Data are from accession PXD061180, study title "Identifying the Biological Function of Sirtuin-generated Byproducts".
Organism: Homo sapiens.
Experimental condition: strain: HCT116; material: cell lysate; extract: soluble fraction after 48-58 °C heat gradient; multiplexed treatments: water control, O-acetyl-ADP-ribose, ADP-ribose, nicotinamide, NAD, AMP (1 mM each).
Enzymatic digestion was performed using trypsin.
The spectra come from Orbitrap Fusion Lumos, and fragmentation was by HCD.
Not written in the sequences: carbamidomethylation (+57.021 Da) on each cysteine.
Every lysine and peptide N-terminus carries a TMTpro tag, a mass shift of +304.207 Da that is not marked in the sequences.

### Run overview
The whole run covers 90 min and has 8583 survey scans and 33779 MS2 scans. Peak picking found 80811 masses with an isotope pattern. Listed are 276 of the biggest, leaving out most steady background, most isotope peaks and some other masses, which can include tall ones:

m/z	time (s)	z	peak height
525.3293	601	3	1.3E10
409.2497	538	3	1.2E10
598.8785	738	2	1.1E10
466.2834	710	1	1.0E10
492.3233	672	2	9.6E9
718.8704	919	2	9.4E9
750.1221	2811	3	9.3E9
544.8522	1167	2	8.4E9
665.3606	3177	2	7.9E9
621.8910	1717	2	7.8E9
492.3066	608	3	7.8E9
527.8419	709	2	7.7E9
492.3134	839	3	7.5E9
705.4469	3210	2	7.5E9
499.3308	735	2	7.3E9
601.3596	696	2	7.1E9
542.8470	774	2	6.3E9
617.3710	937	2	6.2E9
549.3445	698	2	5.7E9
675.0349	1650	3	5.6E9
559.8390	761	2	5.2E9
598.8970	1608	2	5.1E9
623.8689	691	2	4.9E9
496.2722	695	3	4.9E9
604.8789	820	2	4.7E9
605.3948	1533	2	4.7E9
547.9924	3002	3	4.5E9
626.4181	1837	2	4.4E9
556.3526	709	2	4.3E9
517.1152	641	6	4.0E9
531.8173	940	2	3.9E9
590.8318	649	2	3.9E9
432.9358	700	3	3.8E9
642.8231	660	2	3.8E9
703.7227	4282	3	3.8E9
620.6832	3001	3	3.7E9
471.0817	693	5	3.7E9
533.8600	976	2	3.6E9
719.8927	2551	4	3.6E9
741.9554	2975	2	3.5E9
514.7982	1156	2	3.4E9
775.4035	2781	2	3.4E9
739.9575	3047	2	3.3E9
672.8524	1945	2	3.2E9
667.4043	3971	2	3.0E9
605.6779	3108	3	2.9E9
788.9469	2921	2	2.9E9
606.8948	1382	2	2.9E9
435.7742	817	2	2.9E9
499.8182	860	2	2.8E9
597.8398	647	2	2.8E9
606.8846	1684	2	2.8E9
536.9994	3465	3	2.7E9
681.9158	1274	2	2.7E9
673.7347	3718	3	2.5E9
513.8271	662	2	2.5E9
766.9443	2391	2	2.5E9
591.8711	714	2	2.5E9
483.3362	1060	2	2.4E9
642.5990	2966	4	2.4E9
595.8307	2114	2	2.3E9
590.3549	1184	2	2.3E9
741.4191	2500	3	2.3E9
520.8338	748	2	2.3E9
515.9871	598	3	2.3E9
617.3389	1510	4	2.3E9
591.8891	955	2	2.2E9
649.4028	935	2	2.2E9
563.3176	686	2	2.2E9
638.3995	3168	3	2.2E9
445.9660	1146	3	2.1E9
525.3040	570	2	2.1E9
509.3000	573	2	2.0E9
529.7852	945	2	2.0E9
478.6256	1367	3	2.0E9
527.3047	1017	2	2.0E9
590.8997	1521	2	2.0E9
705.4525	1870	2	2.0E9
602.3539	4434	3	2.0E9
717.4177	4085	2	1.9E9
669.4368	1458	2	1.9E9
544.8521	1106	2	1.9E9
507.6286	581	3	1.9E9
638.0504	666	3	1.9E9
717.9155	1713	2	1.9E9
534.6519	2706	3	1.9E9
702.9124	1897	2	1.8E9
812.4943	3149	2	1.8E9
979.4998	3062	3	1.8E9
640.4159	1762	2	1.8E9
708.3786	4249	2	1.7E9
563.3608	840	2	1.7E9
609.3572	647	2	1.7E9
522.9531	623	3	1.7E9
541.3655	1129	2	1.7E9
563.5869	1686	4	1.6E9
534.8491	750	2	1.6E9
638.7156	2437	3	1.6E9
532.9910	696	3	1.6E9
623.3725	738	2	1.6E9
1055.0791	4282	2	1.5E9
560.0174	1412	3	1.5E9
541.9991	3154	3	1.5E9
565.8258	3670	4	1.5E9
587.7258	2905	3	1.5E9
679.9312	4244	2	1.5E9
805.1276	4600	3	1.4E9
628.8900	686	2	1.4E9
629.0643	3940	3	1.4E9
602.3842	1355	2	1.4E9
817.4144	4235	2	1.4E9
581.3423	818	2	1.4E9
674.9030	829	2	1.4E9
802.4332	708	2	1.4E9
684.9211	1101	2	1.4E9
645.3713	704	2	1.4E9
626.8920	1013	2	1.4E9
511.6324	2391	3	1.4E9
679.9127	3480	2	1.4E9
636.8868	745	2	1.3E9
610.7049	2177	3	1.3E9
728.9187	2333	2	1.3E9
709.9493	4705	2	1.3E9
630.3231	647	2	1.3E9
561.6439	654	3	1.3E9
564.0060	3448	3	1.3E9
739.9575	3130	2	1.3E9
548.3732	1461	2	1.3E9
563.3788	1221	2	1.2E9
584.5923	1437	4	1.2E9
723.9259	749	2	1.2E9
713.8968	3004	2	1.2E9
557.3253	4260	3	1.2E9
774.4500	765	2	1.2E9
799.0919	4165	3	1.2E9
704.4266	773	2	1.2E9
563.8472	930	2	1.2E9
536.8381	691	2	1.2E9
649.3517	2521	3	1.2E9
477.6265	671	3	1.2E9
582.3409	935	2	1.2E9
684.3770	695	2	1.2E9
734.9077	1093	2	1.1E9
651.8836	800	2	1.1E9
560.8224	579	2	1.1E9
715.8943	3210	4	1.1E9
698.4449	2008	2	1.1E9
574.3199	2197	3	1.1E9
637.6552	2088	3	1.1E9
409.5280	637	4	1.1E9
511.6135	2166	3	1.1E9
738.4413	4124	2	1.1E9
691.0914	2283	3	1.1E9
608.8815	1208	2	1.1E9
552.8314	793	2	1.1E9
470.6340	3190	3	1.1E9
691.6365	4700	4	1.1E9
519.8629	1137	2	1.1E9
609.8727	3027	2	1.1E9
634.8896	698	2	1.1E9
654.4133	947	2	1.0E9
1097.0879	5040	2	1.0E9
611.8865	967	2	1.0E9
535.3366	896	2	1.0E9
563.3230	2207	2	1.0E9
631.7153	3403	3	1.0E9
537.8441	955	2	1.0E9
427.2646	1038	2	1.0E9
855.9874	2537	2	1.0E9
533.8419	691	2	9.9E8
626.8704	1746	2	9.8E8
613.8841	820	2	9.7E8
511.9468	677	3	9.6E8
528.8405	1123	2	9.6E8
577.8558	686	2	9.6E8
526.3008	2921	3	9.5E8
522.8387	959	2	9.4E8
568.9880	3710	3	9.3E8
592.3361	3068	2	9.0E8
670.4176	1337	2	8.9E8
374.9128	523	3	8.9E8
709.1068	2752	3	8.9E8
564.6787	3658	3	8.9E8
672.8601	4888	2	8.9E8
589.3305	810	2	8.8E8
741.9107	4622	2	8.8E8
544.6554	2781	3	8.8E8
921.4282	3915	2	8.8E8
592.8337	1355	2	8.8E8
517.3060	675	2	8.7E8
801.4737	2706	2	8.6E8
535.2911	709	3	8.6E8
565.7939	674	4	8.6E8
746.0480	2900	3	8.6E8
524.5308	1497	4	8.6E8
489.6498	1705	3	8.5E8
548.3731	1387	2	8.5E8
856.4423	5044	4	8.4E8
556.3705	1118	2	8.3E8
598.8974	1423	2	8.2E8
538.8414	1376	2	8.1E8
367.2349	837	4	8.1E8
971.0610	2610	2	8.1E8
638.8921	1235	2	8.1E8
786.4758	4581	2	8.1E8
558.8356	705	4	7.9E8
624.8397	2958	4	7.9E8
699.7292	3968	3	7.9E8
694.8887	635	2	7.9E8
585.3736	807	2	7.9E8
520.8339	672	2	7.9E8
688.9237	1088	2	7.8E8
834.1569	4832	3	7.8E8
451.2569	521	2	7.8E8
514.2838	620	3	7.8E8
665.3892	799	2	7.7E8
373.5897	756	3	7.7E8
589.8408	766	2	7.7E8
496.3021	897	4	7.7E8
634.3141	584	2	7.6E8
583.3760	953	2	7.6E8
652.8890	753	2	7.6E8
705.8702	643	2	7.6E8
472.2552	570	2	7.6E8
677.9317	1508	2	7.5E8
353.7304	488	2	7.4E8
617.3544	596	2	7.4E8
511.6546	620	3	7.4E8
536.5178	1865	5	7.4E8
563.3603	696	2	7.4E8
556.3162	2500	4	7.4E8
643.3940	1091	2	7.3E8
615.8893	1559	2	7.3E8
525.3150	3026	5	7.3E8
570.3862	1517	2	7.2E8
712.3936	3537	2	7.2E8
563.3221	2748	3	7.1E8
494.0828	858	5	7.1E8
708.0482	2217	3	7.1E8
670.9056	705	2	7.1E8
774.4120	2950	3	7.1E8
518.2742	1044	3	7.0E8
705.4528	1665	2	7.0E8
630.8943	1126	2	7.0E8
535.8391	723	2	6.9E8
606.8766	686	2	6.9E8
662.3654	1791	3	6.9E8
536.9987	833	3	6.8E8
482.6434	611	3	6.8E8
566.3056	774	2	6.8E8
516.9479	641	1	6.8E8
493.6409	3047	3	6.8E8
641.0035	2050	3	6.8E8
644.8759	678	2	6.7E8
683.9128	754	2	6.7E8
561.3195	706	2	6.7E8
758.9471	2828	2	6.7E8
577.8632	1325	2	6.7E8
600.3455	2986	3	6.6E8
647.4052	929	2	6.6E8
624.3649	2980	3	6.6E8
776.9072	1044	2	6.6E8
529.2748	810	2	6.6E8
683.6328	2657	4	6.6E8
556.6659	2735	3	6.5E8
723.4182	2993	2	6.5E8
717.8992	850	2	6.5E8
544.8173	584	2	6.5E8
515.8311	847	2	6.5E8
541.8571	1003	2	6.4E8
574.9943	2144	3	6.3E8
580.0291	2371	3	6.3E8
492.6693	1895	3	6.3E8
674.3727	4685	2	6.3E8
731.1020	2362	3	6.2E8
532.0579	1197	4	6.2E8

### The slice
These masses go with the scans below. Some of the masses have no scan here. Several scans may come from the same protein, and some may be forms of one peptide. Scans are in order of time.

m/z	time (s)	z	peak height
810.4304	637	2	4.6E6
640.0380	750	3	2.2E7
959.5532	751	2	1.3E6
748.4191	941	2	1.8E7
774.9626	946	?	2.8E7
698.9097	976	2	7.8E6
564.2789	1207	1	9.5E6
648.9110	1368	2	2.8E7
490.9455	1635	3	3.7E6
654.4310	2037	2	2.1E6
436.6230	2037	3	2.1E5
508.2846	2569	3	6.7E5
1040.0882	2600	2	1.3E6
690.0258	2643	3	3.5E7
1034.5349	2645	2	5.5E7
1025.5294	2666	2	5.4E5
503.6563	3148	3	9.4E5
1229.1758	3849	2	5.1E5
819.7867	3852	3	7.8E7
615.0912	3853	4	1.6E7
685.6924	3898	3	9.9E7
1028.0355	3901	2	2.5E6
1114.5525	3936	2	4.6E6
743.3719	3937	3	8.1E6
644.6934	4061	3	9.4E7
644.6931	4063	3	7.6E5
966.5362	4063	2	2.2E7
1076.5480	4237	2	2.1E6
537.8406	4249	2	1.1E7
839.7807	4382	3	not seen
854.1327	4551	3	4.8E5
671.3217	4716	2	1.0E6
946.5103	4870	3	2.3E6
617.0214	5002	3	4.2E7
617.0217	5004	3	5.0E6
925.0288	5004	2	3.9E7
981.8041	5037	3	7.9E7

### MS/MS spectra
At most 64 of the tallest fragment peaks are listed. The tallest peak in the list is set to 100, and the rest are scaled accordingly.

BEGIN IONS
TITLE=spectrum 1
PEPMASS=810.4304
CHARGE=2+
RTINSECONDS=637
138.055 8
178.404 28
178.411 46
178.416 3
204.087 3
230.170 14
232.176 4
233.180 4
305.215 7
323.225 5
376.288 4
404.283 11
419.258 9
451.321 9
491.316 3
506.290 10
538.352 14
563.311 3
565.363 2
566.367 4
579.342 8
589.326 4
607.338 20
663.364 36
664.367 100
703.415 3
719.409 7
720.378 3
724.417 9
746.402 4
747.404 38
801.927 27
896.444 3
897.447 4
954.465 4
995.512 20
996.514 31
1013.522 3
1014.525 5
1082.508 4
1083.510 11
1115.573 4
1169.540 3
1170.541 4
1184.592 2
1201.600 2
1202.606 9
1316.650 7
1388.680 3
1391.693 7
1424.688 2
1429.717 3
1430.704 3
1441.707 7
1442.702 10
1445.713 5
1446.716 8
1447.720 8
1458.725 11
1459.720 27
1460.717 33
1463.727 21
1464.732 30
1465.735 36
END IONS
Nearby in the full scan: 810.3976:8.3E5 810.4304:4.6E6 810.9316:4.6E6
Suggested sequence: NSTW(+15.99)SGESK
Est. probability: 70%
Assigned peaks: 607.34 (b3) | 995.51 (y6-H2O) | 538.35 (y2) | 506.29 (b2) | 451.32 (y1) | 419.26 (b1) | 724.42 (y4) | 579.34 (a3) | 305.22 (tag ion) | 1170.54 (b8 isotope) | 589.33 (b3-H2O) | 1082.51 (b7) | 896.44 (b5) | 1013.52 (y6) | 1169.54 (b8) | 1201.60 (y8)

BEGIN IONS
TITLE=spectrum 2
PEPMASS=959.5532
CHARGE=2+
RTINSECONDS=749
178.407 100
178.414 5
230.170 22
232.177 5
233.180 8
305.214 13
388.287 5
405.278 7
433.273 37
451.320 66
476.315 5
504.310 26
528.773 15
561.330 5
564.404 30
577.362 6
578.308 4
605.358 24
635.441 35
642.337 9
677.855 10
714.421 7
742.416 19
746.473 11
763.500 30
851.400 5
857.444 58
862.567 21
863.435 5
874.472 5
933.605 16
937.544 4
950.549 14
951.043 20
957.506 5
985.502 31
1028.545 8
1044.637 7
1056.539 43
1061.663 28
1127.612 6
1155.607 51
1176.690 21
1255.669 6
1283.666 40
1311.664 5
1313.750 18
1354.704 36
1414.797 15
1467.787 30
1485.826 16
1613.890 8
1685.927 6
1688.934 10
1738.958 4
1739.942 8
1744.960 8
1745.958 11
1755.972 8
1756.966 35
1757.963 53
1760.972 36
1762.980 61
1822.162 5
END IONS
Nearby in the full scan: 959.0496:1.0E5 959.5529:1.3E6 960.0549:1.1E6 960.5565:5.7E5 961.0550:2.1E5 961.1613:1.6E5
Suggested sequence: QATHDQAVQALK
Est. probability: 99%
Assigned peaks: 451.32 (y1) | 857.44 (b5) | 1155.61 (b8) | 1056.54 (b7) | 1283.67 (b9) | 433.27 (b1) | 1354.70 (b10) | 635.44 (y3) | 985.50 (b6) | 564.40 (y2) | 1467.79 (b11) | 763.50 (y4) | 1061.66 (y7) | 504.31 (b2) | 605.36 (b3) | 862.57 (y5) | 1176.69 (y8) | 951.04 (parent-NH3^2+) | 742.42 (b4) | 1313.75 (y9) | 933.61 (y6) | 1485.83 (y11) | 528.77 (b7^2+) | 1414.80 (y10) | 950.55 (parent-H2O^2+) | 305.21 (tag ion) | 746.47 (y4-NH3) | 677.86 (b10^2+) | 642.34 (b9^2+) | 1028.55 (a7) | 714.42 (a4) | 1044.64 (y7-NH3) | 405.28 (a1) | 1127.61 (a8) | 1255.67 (a9) | 577.36 (a3) | 957.51 (a6) | 476.32 (a2) | 578.31 (b8^2+)

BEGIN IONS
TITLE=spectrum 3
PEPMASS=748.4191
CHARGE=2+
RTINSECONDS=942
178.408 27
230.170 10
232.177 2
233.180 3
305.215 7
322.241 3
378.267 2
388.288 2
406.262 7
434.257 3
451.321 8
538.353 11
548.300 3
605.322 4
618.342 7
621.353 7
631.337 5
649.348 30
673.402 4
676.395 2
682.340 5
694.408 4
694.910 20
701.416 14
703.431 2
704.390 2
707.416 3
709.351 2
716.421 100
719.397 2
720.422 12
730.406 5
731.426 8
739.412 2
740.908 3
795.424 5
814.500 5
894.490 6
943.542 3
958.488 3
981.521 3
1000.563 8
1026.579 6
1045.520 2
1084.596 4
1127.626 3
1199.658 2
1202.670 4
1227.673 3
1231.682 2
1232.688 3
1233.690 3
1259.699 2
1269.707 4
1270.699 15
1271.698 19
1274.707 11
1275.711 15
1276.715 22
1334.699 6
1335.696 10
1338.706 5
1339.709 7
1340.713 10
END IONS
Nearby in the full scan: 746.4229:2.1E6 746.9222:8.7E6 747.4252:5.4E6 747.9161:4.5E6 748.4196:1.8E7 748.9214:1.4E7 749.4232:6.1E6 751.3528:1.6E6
Suggested sequence: TM(+15.99)EIYSK
Est. probability: 90%
Assigned peaks: 716.42 (parent-CH4SO^2+) | 701.42 (y3) | 538.35 (y2) | 451.32 (y1) | 731.43 (b4-CH4SO) | 406.26 (b1) | 618.34 (b3-CH4SO) | 305.22 (tag ion) | 894.49 (b5-CH4SO) | 1026.58 (y6-CH4SO) | 814.50 (y4) | 682.34 (b3) | 795.42 (b4) | 958.49 (b5) | 981.52 (b6-CH4SO) | 943.54 (y5) | 378.27 (a1) | 1045.52 (b6) | 739.41 (parent-H2O^2+)

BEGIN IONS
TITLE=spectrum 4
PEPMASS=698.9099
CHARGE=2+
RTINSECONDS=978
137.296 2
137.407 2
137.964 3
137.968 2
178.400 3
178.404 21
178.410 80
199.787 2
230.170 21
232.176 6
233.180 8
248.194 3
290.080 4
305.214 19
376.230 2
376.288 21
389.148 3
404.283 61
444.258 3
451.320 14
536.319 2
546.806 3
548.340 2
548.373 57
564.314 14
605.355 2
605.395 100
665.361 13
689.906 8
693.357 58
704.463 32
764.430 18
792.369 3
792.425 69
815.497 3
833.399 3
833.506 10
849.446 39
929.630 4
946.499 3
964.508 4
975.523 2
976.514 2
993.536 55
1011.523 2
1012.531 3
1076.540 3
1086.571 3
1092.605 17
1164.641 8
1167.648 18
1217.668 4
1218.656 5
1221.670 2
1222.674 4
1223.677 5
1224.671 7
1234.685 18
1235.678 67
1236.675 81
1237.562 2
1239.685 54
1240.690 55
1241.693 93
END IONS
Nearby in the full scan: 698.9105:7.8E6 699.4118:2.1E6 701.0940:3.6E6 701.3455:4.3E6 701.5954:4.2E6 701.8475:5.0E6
Suggested sequence: VCEVGPK
Est. probability: 99%
Assigned peaks: 605.40 (y3) | 792.43 (b4) | 404.28 (b1) | 693.36 (b3) | 548.37 (y2) | 993.54 (y6) | 849.45 (b5) | 704.46 (y4) | 376.29 (a1) | 305.21 (tag ion) | 764.43 (a4) | 564.31 (b2) | 451.32 (y1) | 665.36 (a3) | 833.51 (y5) | 689.91 (parent-H2O^2+) | 290.08 (int CE) | 815.50 (y5-H2O) | 389.15 (int CEV) | 946.50 (b6) | 976.51 (y6-NH3) | 975.52 (y6-H2O) | 536.32 (a2)

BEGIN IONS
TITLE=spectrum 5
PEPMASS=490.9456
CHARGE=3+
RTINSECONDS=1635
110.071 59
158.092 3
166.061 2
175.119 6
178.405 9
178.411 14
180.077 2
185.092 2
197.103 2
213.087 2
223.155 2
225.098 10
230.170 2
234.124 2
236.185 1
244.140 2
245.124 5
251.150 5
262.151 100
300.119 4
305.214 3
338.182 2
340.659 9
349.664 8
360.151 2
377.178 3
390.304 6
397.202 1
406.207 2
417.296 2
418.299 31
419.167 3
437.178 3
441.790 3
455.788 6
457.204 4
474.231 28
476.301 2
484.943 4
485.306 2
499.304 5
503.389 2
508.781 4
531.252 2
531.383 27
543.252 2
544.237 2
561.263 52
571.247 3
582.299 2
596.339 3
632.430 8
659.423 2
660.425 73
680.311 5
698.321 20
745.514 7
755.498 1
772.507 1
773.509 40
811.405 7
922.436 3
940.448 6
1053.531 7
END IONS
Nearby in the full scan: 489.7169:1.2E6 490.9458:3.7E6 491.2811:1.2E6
Suggested sequence: LIELHSPDSR
Est. probability: 99%
Assigned peaks: 262.15 (y2) | 660.43 (b3) | 110.07 (immonium H) | 561.26 (y5) | 773.51 (b4) | 418.30 (b1) | 474.23 (y4) | 531.38 (b2) | 698.32 (y6) | 225.10 (int HS) | 340.66 (y6-H2O^2+) | 349.66 (y6^2+) | 632.43 (a3) | 811.41 (y7) | 745.51 (a4) | 1053.53 (y9) | 175.12 (y1) | 940.45 (y8) | 455.79 (b5^2+) | 390.30 (a1) | 251.15 (int LH) | 499.30 (b6^2+) | 680.31 (y6-H2O) | 245.12 (y2-NH3) | 484.94 (parent-H2O^3+) | 300.12 (int SPD) | 457.20 (y4-NH3) | 377.18 (y3) | 437.18 (int HSPD) | 596.34 (b8-H2O^2+) | 305.21 (tag ion) | 922.44 (y8-H2O) | 158.09 (y1-NH3) | 543.25 (y5-H2O) | 223.16 (int LH-CO) | 338.18 (int LHS) | 503.39 (a2) | 360.15 (y3-NH3) | 544.24 (y5-NH3) | 406.21 (y7^2+) | 213.09 (int PD) | 185.09 (int SP) | 244.14 (y2-H2O) | 197.10 (int HS-CO) | 397.20 (y7-H2O^2+) | 755.50 (b4-H2O)

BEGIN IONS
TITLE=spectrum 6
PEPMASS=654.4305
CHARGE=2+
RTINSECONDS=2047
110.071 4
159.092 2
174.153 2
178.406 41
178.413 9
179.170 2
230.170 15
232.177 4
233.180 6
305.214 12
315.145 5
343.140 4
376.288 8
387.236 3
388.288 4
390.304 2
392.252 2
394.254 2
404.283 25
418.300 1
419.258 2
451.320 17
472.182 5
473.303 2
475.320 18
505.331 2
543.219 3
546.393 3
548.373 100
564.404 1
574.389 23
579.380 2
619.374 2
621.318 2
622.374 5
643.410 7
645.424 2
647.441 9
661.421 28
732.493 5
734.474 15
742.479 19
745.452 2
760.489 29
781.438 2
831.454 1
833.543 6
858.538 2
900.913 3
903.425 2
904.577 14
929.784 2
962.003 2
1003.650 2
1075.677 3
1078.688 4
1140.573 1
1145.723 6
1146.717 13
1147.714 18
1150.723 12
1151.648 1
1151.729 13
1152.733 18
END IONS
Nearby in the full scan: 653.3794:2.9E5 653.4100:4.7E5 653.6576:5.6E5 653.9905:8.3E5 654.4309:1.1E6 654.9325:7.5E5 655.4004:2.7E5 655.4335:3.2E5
Suggested sequence: VAVSVPK
Est. probability: 99%
Assigned peaks: 548.37 (y2) | 760.49 (b5) | 661.42 (b4) | 404.28 (b1) | 574.39 (b3) | 742.48 (b5-H2O) | 475.32 (b2) | 451.32 (y1) | 734.47 (y4) | 904.58 (y6) | 305.21 (tag ion) | 647.44 (y3) | 376.29 (a1) | 643.41 (b4-H2O) | 833.54 (y5) | 732.49 (a5) | 546.39 (a3) | 645.42 (parent-H2O^2+)

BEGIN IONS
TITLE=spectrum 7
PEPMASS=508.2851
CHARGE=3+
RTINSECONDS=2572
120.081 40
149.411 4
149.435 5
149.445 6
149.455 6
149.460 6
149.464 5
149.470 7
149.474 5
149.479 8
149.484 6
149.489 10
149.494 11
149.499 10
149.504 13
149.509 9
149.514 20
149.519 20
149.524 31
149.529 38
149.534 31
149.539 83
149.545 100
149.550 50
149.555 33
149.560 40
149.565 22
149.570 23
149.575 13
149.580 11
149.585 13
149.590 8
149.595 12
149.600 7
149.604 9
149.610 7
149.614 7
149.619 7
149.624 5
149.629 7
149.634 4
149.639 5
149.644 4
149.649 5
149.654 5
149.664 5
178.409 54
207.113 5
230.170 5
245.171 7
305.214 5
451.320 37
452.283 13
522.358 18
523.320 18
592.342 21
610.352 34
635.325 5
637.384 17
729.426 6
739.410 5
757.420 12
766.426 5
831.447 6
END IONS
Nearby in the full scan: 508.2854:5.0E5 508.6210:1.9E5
Suggested sequence: FASFEDAK
Est. probability: 99%
Assigned peaks: 120.08 (immonium F) | 451.32 (y1) | 610.35 (b3) | 592.34 (b3-H2O) | 523.32 (b2) | 522.36 (y2) | 637.38 (y3) | 452.28 (b1) | 757.42 (b4) | 729.43 (a4) | 766.43 (y4) | 739.41 (b4-H2O) | 305.21 (tag ion)

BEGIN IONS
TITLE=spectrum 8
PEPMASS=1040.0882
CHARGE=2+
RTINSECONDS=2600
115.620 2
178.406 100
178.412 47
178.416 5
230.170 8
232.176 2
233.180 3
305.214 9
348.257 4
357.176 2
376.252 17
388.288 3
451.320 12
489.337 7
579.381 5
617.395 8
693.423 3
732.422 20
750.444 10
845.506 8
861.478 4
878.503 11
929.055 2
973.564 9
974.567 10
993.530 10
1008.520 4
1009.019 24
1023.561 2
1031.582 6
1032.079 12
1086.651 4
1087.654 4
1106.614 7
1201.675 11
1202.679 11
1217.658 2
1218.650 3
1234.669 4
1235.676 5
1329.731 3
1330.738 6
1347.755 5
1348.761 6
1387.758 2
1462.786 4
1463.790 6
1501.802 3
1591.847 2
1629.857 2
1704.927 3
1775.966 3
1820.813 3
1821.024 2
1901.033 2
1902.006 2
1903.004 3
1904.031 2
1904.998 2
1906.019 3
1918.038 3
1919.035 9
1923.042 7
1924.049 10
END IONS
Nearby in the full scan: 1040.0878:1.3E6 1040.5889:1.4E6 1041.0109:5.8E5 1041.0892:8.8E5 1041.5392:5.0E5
Suggested sequence: ALQDLQLDQGNQK
Est. probability: 99%
Assigned peaks: 732.42 (b4) | 376.25 (b1) | 451.32 (y1) | 1032.08 (parent-NH3^2+ isotope) | 878.50 (y5) | 1202.68 (b8 isotope) | 1201.68 (b8) | 750.44 (y4) | 974.57 (b6 isotope) | 993.53 (y6) | 973.56 (b6) | 305.21 (tag ion) | 845.51 (b5) | 617.40 (b3) | 489.34 (b2) | 1106.61 (y7) | 1330.74 (y9-NH3) | 1031.58 (parent-NH3^2+) | 1463.79 (y10 isotope) | 1348.76 (y9 isotope) | 1235.68 (y8 isotope) | 579.38 (y2) | 1347.76 (y9) | 348.26 (a1) | 1087.65 (b7 isotope) | 1462.79 (y10) | 1234.67 (y8) | 861.48 (y5-NH3) | 1086.65 (b7) | 693.42 (y3) | 1329.73 (b9) | 357.18 (int LQD)

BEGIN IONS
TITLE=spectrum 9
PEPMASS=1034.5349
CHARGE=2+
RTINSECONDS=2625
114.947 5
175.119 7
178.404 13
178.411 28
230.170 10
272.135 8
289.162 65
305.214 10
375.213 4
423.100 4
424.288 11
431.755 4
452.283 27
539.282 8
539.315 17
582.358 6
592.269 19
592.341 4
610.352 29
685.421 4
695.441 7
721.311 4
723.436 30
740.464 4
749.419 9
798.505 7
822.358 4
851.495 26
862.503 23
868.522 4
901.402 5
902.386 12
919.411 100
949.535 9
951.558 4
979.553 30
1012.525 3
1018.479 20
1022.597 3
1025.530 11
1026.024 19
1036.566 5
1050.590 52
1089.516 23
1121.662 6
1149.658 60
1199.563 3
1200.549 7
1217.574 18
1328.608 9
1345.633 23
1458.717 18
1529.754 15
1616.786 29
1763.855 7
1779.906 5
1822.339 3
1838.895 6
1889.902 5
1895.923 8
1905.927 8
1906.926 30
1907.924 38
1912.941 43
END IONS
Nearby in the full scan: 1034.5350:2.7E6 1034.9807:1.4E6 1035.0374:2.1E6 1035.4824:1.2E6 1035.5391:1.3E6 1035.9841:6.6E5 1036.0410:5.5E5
Suggested sequence: FSALQQAVPTESTDNR
Est. probability: 99%
Assigned peaks: 919.41 (y8) | 289.16 (y2) | 1149.66 (b8) | 1050.59 (b7) | 723.44 (b4) | 979.55 (b6) | 610.35 (b3) | 1616.79 (y15) | 452.28 (b1) | 851.50 (b5) | 1089.52 (y10) | 1345.63 (y12) | 1018.48 (y9) | 1026.02 (parent-NH3^2+) | 592.27 (y5) | 1217.57 (y11) | 1458.72 (y13) | 539.32 (b2) | 1529.75 (y14) | 902.39 (y8-NH3) | 424.29 (a1) | 1025.53 (parent-H2O^2+) | 305.21 (tag ion) | 1328.61 (y12-NH3) | 272.14 (y2-NH3) | 175.12 (y1) | 1200.55 (y11-NH3) | 695.44 (a4) | 1121.66 (a8) | 582.36 (a3) | 1779.91 (b14) | 901.40 (y8-H2O) | 592.34 (b3-H2O) | 721.31 (y6) | 822.36 (y7) | 951.56 (a6) | 1199.56 (y11-H2O) | 1022.60 (a7)

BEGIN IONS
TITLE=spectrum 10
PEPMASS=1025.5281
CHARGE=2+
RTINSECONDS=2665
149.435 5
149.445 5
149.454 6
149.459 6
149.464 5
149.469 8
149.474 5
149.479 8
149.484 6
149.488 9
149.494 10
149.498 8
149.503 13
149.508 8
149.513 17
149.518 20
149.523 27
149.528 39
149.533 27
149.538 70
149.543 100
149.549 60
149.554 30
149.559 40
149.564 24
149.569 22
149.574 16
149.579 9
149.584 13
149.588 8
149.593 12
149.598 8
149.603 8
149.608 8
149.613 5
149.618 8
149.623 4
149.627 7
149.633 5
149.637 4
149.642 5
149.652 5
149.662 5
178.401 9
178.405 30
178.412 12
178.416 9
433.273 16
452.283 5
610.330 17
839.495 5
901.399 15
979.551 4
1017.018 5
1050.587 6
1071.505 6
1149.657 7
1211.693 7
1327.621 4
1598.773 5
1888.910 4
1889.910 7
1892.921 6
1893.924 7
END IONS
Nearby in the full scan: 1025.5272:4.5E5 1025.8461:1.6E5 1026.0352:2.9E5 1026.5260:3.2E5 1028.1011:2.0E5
Suggested sequence: FSALQQAVPT(-18.01)ESTDNR
Est. probability: 10%
Lower-ranked matches: FSALQQAVPTEST(-18.01)DNR, probability 10%; FSALQQAVPTESTD(-18.01)NR, probability 5%; FSALQQAVPTE(-18.01)STDNR, probability 5%
Assigned peaks, taking the likeliest candidate: 901.40 (y8) | 1149.66 (b8) | 1050.59 (b7) | 1071.51 (y10) | 452.28 (b1) | 1598.77 (y15) | 1017.02 (parent-NH3^2+) | 979.55 (b6) | 1327.62 (y12)

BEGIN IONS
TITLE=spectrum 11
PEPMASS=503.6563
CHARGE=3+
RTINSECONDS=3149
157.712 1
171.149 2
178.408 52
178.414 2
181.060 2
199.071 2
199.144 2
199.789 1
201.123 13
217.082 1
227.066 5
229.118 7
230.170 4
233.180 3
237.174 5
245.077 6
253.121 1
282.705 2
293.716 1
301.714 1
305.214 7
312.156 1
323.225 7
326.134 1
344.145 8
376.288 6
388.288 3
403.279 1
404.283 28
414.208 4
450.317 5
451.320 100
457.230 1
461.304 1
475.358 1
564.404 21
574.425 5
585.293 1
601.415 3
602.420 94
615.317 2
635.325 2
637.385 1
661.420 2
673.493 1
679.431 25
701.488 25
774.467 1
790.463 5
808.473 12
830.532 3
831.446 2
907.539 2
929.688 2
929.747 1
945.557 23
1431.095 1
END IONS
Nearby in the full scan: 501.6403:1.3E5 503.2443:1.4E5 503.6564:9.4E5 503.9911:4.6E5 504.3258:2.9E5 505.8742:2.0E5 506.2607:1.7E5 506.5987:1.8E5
Suggested sequence: VVVVEDIK
Est. probability: 99%
Assigned peaks: 451.32 (y1) | 602.42 (b3) | 404.28 (b1) | 701.49 (b4) | 679.43 (y3) | 945.56 (b6) | 564.40 (y2) | 201.12 (int VE-CO) | 808.47 (y4) | 344.15 (int VED) | 305.21 (tag ion) | 229.12 (int VE) | 245.08 (int ED) | 376.29 (a1) | 790.46 (y4-H2O) | 227.07 (int ED-H2O) | 574.43 (a3) | 830.53 (b5) | 907.54 (y5) | 199.14 (int VV) | 282.71 (y2^2+) | 171.15 (int VV-CO) | 661.42 (y3-H2O) | 475.36 (a2) | 457.23 (int VEDI) | 673.49 (a4) | 217.08 (int ED-CO) | 326.13 (int VED-H2O)

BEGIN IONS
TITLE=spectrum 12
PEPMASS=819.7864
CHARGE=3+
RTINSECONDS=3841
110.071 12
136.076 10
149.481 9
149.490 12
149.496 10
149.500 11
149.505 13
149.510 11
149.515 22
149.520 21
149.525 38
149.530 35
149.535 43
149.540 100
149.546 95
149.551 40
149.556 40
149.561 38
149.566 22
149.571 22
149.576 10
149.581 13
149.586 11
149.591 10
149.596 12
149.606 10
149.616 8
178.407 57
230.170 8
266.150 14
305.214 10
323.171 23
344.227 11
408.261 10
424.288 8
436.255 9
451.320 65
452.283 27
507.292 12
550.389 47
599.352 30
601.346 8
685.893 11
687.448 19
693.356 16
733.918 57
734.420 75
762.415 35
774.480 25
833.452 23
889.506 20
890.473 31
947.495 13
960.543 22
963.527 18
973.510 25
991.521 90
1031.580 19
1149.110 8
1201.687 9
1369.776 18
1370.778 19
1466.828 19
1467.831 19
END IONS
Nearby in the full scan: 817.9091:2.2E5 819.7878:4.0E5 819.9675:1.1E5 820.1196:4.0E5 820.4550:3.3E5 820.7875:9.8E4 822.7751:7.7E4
Suggested sequence: FFYAGTPPAGLAADSHVK
Est. probability: 99%
Assigned peaks: 991.52 (b6) | 734.42 (a3) | 451.32 (y1) | 733.92 (y12^2+) | 550.39 (y2) | 762.42 (b3) | 890.47 (b5) | 599.35 (b2) | 452.28 (b1) | 973.51 (b6-H2O) | 774.48 (y4) | 323.17 (int PPAG) | 833.45 (b4) | 960.54 (y6) | 889.51 (y5) | 1031.58 (y7) | 1370.78 (y11 isotope) | 1467.83 (y12 isotope) | 1466.83 (y12) | 687.45 (y3) | 963.53 (a6) | 1369.78 (y11) | 266.15 (int PPA) | 507.29 (y7-H2O^2+) | 110.07 (immonium H) | 344.23 (y3^2+) | 136.08 (immonium Y) | 305.21 (tag ion) | 1201.69 (y9) | 436.26 (y5-H2O^2+) | 424.29 (a1) | 601.35 (y9^2+)

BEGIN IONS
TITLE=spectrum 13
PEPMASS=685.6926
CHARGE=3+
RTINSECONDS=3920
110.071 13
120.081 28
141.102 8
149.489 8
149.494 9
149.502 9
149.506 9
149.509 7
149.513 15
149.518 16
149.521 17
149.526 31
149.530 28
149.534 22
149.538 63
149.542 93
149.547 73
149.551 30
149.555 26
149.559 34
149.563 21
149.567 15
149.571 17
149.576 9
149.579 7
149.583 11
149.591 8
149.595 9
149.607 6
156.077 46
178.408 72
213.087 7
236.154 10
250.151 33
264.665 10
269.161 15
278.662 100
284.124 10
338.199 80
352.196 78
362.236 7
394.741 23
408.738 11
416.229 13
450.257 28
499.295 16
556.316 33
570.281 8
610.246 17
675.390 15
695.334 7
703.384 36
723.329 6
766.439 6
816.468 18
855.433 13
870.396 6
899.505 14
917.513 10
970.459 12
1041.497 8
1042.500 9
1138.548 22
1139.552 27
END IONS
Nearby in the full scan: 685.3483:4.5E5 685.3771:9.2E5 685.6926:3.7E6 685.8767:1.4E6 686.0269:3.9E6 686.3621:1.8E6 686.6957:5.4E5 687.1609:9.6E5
Suggested sequence: GHGFITPADGGPDIFLH
Est. probability: 99%
Assigned peaks: 278.66 (b3^2+) | 352.20 (b4^2+) | 156.08 (y1) | 703.38 (b4) | 556.32 (b3) | 250.15 (b2^2+) | 120.08 (immonium F) | 450.26 (b6-H2O^2+) | 1139.55 (y11 isotope) | 1138.55 (y11) | 816.47 (b5) | 499.30 (b2) | 269.16 (y2) | 675.39 (a4) | 899.51 (b6-H2O) | 416.23 (y3) | 110.07 (immonium H) | 855.43 (y8) | 970.46 (y9) | 408.74 (b5^2+) | 917.51 (b6) | 284.12 (int PAD) | 1042.50 (y10 isotope) | 1041.50 (y10) | 362.24 (b1)

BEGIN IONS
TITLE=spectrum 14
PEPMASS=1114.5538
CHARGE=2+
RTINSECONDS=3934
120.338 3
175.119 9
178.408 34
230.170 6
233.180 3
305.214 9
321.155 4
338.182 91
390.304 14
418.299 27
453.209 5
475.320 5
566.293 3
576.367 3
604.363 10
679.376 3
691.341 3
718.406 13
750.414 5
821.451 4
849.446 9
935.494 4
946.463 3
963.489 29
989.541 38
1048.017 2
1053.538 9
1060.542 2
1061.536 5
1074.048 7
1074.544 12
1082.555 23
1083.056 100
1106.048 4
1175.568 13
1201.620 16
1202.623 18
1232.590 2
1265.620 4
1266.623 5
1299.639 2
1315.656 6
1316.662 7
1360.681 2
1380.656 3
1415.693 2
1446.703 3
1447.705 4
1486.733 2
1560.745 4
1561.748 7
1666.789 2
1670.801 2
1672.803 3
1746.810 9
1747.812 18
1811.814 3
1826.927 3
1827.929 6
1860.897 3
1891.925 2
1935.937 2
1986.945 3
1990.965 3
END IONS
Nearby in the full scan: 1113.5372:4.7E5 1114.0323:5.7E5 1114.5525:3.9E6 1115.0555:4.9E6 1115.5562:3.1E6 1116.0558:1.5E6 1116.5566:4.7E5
Suggested sequence: IGENMNPDGM(+15.99)VALLDYR
Est. probability: 99%
Assigned peaks: 338.18 (y2) | 989.54 (y9-CH4SO) | 963.49 (b6) | 418.30 (b1) | 1082.56 (parent-CH4SO^2+) | 1202.62 (y11-CH4SO isotope) | 1747.81 (y16-CH4SO isotope) | 1201.62 (y11-CH4SO) | 390.30 (a1) | 1175.57 (b8) | 718.41 (b4) | 604.36 (b3) | 1053.54 (y9) | 305.21 (tag ion) | 1746.81 (y16-CH4SO) | 849.45 (b5) | 175.12 (y1) | 1561.75 (y14-CH4SO isotope) | 1316.66 (y12-CH4SO isotope) | 1315.66 (y12-CH4SO) | 475.32 (b2) | 1266.62 (y11 isotope) | 750.41 (y6) | 453.21 (y3) | 321.16 (y2-NH3) | 935.49 (a6) | 1265.62 (y11) | 1560.75 (y14-CH4SO) | 821.45 (a5) | 1106.05 (parent-NH3^2+) | 1447.71 (y13-CH4SO isotope) | 566.29 (y4) | 679.38 (y5) | 576.37 (a3) | 946.46 (b6-NH3) | 1446.70 (y13-CH4SO) | 1826.93 (b15-CH4SO) | 1060.54 (b7) | 1232.59 (b9)

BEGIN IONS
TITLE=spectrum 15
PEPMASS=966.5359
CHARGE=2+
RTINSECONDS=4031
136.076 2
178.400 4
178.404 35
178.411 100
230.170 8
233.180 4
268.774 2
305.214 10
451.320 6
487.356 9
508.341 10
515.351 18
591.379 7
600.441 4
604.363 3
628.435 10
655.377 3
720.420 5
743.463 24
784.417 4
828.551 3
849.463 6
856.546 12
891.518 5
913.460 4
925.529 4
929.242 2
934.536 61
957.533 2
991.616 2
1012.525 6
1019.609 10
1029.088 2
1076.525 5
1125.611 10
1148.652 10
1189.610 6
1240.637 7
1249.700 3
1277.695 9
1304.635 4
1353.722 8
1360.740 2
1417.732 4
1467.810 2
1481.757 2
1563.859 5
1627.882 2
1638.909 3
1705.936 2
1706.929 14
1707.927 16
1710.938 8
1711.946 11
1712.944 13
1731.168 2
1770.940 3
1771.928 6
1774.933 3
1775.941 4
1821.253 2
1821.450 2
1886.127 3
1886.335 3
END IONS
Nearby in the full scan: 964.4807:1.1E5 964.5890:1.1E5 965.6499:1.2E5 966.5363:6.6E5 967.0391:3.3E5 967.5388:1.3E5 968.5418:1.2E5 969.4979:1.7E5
Suggested sequence: PIIDLYEEM(+15.99)GK
Est. probability: 99%
Assigned peaks: 934.54 (parent-CH4SO^2+) | 743.46 (b4) | 515.35 (b2) | 856.55 (b5) | 1019.61 (b6) | 508.34 (y2) | 1125.61 (y7-CH4SO) | 628.44 (b3) | 305.21 (tag ion) | 1148.65 (b7) | 1277.70 (b8) | 487.36 (a2) | 1353.72 (y9-CH4SO) | 1240.64 (y8-CH4SO) | 591.38 (y3-CH4SO) | 1012.53 (y6-CH4SO) | 849.46 (y5-CH4SO) | 451.32 (y1) | 1189.61 (y7) | 720.42 (y4-CH4SO) | 1076.53 (y6) | 1304.64 (y8) | 1417.73 (y9) | 784.42 (y4) | 913.46 (y5) | 600.44 (a3) | 828.55 (a5) | 655.38 (y3) | 1249.70 (a8) | 1360.74 (b9-CH4SO) | 957.53 (parent-H2O^2+) | 991.62 (a6) | 1481.76 (b10) | 136.08 (immonium Y)

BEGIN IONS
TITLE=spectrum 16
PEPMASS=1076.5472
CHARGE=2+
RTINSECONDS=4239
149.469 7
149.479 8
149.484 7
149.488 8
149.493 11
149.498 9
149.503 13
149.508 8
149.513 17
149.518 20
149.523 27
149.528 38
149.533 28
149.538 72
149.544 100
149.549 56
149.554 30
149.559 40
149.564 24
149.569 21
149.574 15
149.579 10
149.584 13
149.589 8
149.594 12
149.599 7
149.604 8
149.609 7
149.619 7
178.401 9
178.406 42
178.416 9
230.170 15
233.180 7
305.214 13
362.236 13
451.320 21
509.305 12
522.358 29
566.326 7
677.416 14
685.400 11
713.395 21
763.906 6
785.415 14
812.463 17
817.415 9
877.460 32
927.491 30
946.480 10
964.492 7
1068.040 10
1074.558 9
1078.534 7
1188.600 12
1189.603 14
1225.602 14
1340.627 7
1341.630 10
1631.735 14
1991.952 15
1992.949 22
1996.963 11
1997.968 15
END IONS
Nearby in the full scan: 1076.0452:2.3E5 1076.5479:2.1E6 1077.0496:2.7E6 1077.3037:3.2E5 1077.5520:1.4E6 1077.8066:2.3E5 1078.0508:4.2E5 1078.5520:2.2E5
Suggested sequence: GFGFVDFNSEED(-18.01)AK
Est. probability: 35%
Lower-ranked matches: GFGFVDFNSE(-18.01)EDAK, probability 25%; GFGFVDFNSEE(-18.01)DAK, probability 25%
Assigned peaks, taking the likeliest candidate: 877.46 (y5) | 927.49 (b6) | 522.36 (y2) | 451.32 (y1) | 713.40 (b4) | 812.46 (b5) | 1189.60 (b8 isotope) | 1225.60 (y8) | 305.21 (tag ion) | 362.24 (b1) | 1188.60 (b8) | 509.31 (b2) | 685.40 (a4) | 1068.04 (parent-NH3^2+) | 946.48 (y6-H2O) | 1341.63 (y9 isotope) | 1074.56 (b7) | 1078.53 (y7) | 566.33 (b3) | 1340.63 (y9) | 964.49 (y6)

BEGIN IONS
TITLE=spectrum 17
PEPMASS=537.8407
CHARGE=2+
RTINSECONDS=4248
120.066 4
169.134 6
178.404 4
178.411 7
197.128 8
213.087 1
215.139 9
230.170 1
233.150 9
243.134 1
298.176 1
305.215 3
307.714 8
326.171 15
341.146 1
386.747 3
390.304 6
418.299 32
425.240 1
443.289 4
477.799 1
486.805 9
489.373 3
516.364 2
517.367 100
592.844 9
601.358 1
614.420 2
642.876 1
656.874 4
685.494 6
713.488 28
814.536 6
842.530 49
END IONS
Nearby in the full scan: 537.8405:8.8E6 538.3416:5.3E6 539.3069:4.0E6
Suggested sequence: IVPVEIT
Est. probability: 99%
Assigned peaks: 517.37 (b2) | 842.53 (b5) | 418.30 (b1) | 713.49 (b4) | 326.17 (int PVE) | 233.15 (y2) | 215.14 (y2-H2O) | 197.13 (int VP) | 169.13 (int VP-CO) | 390.30 (a1) | 814.54 (a5) | 685.49 (a4) | 120.07 (y1) | 489.37 (a2) | 305.22 (tag ion) | 614.42 (b3) | 243.13 (int EI) | 425.24 (int VPVE)

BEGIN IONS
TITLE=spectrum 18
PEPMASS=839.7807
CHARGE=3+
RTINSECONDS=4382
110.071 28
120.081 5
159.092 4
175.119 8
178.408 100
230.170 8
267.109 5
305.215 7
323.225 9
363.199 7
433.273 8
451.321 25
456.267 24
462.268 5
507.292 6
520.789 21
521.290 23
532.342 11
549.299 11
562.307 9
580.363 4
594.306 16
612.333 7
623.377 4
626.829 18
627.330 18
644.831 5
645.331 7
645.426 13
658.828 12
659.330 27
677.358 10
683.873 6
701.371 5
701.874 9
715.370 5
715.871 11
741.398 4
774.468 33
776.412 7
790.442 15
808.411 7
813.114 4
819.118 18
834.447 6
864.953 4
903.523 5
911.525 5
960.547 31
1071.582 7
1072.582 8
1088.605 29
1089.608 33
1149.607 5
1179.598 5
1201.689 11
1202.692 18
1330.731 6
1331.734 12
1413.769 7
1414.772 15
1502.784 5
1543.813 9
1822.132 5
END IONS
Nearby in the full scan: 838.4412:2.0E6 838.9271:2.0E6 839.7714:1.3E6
Suggested sequence: QVLEHEM(+15.99)EIQGLLQSVSTR
Est. probability: 99%
Assigned peaks: 1089.61 (y10 isotope) | 774.47 (b4) | 960.55 (y9) | 1088.61 (y10) | 110.07 (immonium H) | 456.27 (b5^2+) | 521.29 (b6^2+ isotope) | 520.79 (b6^2+) | 594.31 (b7^2+) | 790.44 (y7) | 645.43 (b3) | 658.83 (b8^2+) | 532.34 (b2) | 1201.69 (y11) | 549.30 (y5) | 677.36 (y6) | 1072.58 (y10-NH3 isotope) | 433.27 (b1) | 175.12 (y1) | 305.22 (tag ion) | 1071.58 (y10-NH3) | 1413.77 (y13-CH4SO) | 363.20 (y3) | 1330.73 (y12) | 715.37 (b9^2+) | 903.52 (y8) | 911.53 (b5) | 462.27 (y4)

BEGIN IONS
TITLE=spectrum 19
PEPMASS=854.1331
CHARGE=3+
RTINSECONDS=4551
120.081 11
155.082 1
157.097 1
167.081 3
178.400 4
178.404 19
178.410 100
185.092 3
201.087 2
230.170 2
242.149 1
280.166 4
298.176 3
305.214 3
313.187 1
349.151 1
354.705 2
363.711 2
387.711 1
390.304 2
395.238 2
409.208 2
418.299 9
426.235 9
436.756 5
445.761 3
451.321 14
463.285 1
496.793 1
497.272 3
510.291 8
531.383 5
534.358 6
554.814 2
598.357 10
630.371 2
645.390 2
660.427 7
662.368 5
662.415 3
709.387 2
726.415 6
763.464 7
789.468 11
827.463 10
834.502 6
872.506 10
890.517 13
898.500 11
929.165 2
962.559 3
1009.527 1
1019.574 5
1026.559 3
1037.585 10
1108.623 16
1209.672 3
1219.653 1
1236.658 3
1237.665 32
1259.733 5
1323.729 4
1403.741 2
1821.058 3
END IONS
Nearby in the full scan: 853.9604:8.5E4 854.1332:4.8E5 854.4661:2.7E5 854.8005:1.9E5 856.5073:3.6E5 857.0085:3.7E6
Suggested sequence: ILEETFAEPSLQATQM(+15.99)K
Est. probability: 99%
Assigned peaks: 1237.67 (b8) | 1108.62 (b7) | 451.32 (y1) | 890.52 (b5) | 789.47 (b4) | 120.08 (immonium F) | 898.50 (y5) | 872.51 (b5-H2O) | 1037.59 (b6) | 827.46 (y4) | 598.36 (y2) | 418.30 (b1) | 426.24 (int PSLQ) | 660.43 (b3) | 763.46 (y4-CH4SO) | 726.42 (y3) | 534.36 (y2-CH4SO) | 834.50 (y5-CH4SO) | 1259.73 (y9-CH4SO) | 662.37 (y9^2+) | 1019.57 (b6-H2O) | 531.38 (b2) | 280.17 (int PSL-H2O) | 1323.73 (y9) | 185.09 (int PS) | 1026.56 (y6) | 1209.67 (a8) | 962.56 (y6-CH4SO) | 167.08 (int PS-H2O) | 662.42 (y3-CH4SO) | 305.21 (tag ion) | 497.27 (int PSLQA) | 298.18 (int PSL) | 363.71 (y3^2+) | 1403.74 (b10-H2O) | 390.30 (a1) | 630.37 (y9-CH4SO^2+) | 201.09 (int AE) | 709.39 (y3-NH3) | 1219.65 (b8-H2O) | 242.15 (int LQ) | 1009.53 (y6-NH3) | 313.19 (int LQA) | 157.10 (int PS-CO)

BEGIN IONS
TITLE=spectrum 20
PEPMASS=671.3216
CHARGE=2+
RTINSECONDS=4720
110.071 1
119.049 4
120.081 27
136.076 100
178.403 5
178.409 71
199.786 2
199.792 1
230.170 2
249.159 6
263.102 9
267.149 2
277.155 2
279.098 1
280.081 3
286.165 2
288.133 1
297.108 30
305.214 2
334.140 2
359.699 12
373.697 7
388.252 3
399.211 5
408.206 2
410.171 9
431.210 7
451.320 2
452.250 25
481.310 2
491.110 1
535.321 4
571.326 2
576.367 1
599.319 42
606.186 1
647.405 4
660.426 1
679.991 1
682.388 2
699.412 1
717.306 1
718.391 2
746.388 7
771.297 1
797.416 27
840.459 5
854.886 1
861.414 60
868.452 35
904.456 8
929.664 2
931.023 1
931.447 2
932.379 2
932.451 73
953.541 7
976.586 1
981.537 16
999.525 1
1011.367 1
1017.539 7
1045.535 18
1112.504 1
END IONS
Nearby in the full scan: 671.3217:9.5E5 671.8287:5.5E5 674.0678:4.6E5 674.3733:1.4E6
Suggested sequence: M(+15.99)FFDALYD
Est. probability: 99%
Assigned peaks: 136.08 (immonium Y) | 932.45 (b5) | 861.41 (b4) | 599.32 (b2) | 868.45 (b5-CH4SO) | 297.11 (y2) | 120.08 (immonium F) | 797.42 (b4-CH4SO) | 452.25 (b1) | 1045.54 (b6) | 981.54 (b6-CH4SO) | 263.10 (int FD) | 410.17 (int FFD) | 904.46 (a5) | 1017.54 (a6) | 746.39 (b3) | 249.16 (int LY-CO) | 535.32 (b2-CH4SO) | 571.33 (a2) | 334.14 (int FDA) | 277.16 (int LY) | 305.21 (tag ion) | 718.39 (a3) | 682.39 (b3-CH4SO) | 279.10 (y2-H2O)

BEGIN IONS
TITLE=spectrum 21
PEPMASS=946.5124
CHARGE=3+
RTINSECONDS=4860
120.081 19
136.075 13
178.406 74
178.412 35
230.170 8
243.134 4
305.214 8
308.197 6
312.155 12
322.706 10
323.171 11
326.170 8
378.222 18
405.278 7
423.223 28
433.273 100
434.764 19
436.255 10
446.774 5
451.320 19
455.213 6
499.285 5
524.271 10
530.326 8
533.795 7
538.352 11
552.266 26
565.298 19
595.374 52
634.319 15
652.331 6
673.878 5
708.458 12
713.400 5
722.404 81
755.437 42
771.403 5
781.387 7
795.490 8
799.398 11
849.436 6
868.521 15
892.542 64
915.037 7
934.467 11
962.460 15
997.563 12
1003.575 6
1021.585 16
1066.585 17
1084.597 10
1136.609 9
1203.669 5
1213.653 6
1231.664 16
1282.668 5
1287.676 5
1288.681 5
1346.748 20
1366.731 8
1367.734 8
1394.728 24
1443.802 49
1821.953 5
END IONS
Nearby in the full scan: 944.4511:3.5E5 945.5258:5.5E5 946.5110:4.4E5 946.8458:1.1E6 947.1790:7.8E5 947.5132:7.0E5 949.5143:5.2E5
Suggested sequence: QPPQIESFYPPLDEPSIGSK
Est. probability: 99%
Assigned peaks: 433.27 (b1) | 722.40 (y11^2+) | 892.54 (y6) | 595.37 (y3) | 1443.80 (y11) | 755.44 (b4) | 423.22 (int PPLD) | 552.27 (int PPLDE) | 1394.73 (b9) | 1346.75 (y10) | 565.30 (int PPQIE) | 120.08 (immonium F) | 451.32 (y1) | 1066.59 (b7-H2O) | 1231.66 (b8) | 1021.59 (y7) | 868.52 (b5) | 136.08 (immonium Y) | 997.56 (b6) | 708.46 (y4) | 323.17 (int PPQ) | 538.35 (y2) | 436.26 (int PPQI) | 1084.60 (b7) | 1136.61 (y8) | 305.21 (tag ion) | 1367.73 (a9 isotope) | 1366.73 (a9) | 795.49 (y5) | 530.33 (b2) | 326.17 (int PLD) | 405.28 (a1) | 1213.65 (b8-H2O) | 455.21 (int PLDE) | 1003.58 (y7-H2O) | 652.33 (int PPQIES) | 308.20 (int PPL) | 673.88 (y10^2+) | 1203.67 (a8) | 713.40 (y11-H2O^2+) | 446.77 (y6^2+) | 243.13 (int IE)

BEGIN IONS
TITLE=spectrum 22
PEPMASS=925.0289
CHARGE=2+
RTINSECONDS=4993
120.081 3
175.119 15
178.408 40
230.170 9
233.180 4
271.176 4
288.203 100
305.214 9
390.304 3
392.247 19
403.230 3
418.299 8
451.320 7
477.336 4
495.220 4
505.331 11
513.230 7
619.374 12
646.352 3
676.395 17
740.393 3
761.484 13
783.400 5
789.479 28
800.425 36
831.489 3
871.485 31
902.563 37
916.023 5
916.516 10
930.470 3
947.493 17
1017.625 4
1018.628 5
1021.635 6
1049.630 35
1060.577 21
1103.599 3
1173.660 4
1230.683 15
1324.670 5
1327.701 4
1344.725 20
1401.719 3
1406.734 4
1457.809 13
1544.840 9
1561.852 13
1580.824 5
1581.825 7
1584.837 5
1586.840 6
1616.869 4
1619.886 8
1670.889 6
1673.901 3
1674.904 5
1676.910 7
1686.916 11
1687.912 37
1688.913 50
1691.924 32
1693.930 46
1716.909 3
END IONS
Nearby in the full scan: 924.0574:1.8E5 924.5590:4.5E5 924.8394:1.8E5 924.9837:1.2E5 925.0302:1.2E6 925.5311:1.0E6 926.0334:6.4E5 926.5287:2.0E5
Suggested sequence: SINGILFPGGSVDLR
Est. probability: 99%
Assigned peaks: 288.20 (y2) | 902.56 (b6) | 800.43 (y8) | 1049.63 (b7) | 789.48 (b5) | 1060.58 (y10) | 1344.73 (y13) | 392.25 (b1) | 947.49 (y9) | 676.40 (b4) | 175.12 (y1) | 1230.68 (y12) | 1561.85 (b13) | 761.48 (a5) | 1457.81 (y14) | 619.37 (b3) | 505.33 (b2) | 916.52 (parent-NH3^2+) | 1544.84 (b13-NH3) | 305.21 (tag ion) | 513.23 (int PGGSVD) | 1021.64 (a7) | 916.02 (parent-H2O^2+) | 783.40 (y8-NH3) | 271.18 (y2-NH3) | 1327.70 (y13-NH3) | 477.34 (a2) | 1173.66 (y11) | 403.23 (y3) | 120.08 (immonium F) | 646.35 (y6) | 930.47 (y9-NH3)

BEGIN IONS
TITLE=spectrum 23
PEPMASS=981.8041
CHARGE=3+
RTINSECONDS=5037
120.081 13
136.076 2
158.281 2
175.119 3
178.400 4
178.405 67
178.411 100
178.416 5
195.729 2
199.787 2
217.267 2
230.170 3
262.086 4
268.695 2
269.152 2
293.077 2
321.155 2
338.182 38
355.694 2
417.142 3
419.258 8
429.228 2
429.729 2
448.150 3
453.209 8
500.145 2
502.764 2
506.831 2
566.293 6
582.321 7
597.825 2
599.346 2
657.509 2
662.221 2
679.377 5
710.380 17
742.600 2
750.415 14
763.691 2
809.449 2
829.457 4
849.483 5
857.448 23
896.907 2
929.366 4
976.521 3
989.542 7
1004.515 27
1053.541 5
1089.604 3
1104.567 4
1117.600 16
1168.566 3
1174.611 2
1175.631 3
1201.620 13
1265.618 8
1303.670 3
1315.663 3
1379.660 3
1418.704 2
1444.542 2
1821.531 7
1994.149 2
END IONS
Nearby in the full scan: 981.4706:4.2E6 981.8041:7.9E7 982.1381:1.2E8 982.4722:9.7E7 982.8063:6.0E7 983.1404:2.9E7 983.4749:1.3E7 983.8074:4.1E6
Relative to scan 14, this peptide measures about 715.30 Da heavier. The peaks in common include that scan's y1, y2, y3, y4, y5, y6, y9 and y11.
Suggested sequence: NYQFFIGENM(+15.99)NPDGM(+15.99)VALLDYR
Est. probability: 99%
Assigned peaks: 338.18 (y2) | 1004.52 (b5) | 857.45 (b4) | 710.38 (b3) | 1117.60 (b6) | 750.42 (y6) | 1201.62 (y11-CH4SO) | 120.08 (immonium F) | 419.26 (b1) | 453.21 (y3) | 1265.62 (y11) | 582.32 (b2) | 989.54 (y9-CH4SO) | 566.29 (y4) | 679.38 (y5) | 849.48 (y7) | 1053.54 (y9) | 262.09 (int NM(+15.99)) | 829.46 (a4) | 1104.57 (y10-CH4SO) | 1168.57 (y10) | 1379.66 (y12) | 1315.66 (y12-CH4SO) | 1303.67 (b8) | 417.14 (int PDGM(+15.99)) | 448.15 (int GENM(+15.99)) | 175.12 (y1) | 1089.60 (a6) | 976.52 (a5) | 1174.61 (b7) | 321.16 (y2-NH3) | 136.08 (immonium Y)

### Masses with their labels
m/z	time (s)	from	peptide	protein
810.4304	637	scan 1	NSTW(+15.99)SGESK (uncertain)	NCL, if the peptide is right
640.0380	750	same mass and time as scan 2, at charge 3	QATHDQAVQALK	SNTB2
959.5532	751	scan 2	QATHDQAVQALK	SNTB2
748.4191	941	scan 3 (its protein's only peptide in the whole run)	TM(+15.99)EIYSK	RFC2 (rests on one peptide)
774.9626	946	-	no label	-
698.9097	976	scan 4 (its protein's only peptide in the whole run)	VCEVGPK	FOXK1 (rests on one peptide)
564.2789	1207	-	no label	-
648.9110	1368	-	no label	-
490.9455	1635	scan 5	LIELHSPDSR	SNTB2
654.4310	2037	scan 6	VAVSVPK	EIF4G1
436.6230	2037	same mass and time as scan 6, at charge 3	VAVSVPK	EIF4G1
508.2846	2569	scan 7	FASFEDAK	NCL
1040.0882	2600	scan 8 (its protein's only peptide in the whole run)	ALQDLQLDQGNQK	LZTFL1 (rests on one peptide)
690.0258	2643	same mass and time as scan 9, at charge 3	FSALQQAVPTESTDNR	EIF4G1
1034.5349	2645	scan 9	FSALQQAVPTESTDNR	EIF4G1
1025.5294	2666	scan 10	FSALQQAVPT(-18.01)ESTDNR (only a guess)	EIF4G1, if the peptide is right
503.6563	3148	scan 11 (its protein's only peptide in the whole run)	VVVVEDIK	TCEANC2 (rests on one peptide)
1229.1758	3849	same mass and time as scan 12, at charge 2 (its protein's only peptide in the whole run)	FFYAGTPPAGLAADSHVK	ENDOD1 (rests on one peptide)
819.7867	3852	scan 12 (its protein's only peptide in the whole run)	FFYAGTPPAGLAADSHVK	ENDOD1 (rests on one peptide)
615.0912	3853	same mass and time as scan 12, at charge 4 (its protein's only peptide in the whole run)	FFYAGTPPAGLAADSHVK	ENDOD1 (rests on one peptide)
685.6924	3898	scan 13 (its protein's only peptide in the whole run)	GHGFITPADGGPDIFLH	CARHSP1 (rests on one peptide)
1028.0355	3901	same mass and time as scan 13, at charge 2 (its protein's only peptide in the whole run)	GHGFITPADGGPDIFLH	CARHSP1 (rests on one peptide)
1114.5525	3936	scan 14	IGENMNPDGM(+15.99)VALLDYR	TPT1
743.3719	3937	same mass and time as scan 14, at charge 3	IGENMNPDGM(+15.99)VALLDYR	TPT1
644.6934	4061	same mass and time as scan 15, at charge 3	PIIDLYEEM(+15.99)GK	CMPK1
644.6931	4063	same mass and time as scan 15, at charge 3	PIIDLYEEM(+15.99)GK	CMPK1
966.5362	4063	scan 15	PIIDLYEEM(+15.99)GK	CMPK1
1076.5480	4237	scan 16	GFGFVDFNSEED(-18.01)AK (site uncertain)	NCL
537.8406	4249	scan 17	IVPVEIT	CMPK1
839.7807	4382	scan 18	QVLEHEM(+15.99)EIQGLLQSVSTR	PDE4DIP
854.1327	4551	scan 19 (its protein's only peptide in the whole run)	ILEETFAEPSLQATQM(+15.99)K	MRTFB (rests on one peptide)
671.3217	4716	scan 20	M(+15.99)FFDALYD	EIF4G1
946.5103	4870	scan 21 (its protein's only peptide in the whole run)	QPPQIESFYPPLDEPSIGSK	NBN (rests on one peptide)
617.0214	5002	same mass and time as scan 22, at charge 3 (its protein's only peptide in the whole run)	SINGILFPGGSVDLR	GGH (rests on one peptide)
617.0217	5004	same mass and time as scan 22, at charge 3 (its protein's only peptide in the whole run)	SINGILFPGGSVDLR	GGH (rests on one peptide)
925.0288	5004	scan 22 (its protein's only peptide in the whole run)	SINGILFPGGSVDLR	GGH (rests on one peptide)
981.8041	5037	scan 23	NYQFFIGENM(+15.99)NPDGM(+15.99)VALLDYR	TPT1

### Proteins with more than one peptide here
- Scans 2 and 5: 2 peptides of Beta-2-syntrophin (SNTB2, Q13425). These scans cover residues 173-184 and 266-275 of its 540 residues.
- Scans 6, 9 and 20: 3 peptides of Eukaryotic translation initiation factor 4 gamma 1 (EIF4G1, Q04637). These scans cover residues 507-513, 1123-1138 and 1544-1551 of its 1599 residues. Scan 10 may belong here too.
- Scans 7 and 16: 2 peptides of Nucleolin (NCL, P19338). These scans cover residues 530-537 and 611-624 of its 710 residues. Scan 1 may belong here too.
- Scans 14 and 23: 2 peptides of Translationally-controlled tumor protein (TPT1, P13693). These scans cover residues 131-152 of its 172 residues.
- Scans 15 and 17: 2 peptides of UMP-CMP kinase (CMPK1, P30085). These scans cover residues 62-68 and 161-171 of its 196 residues.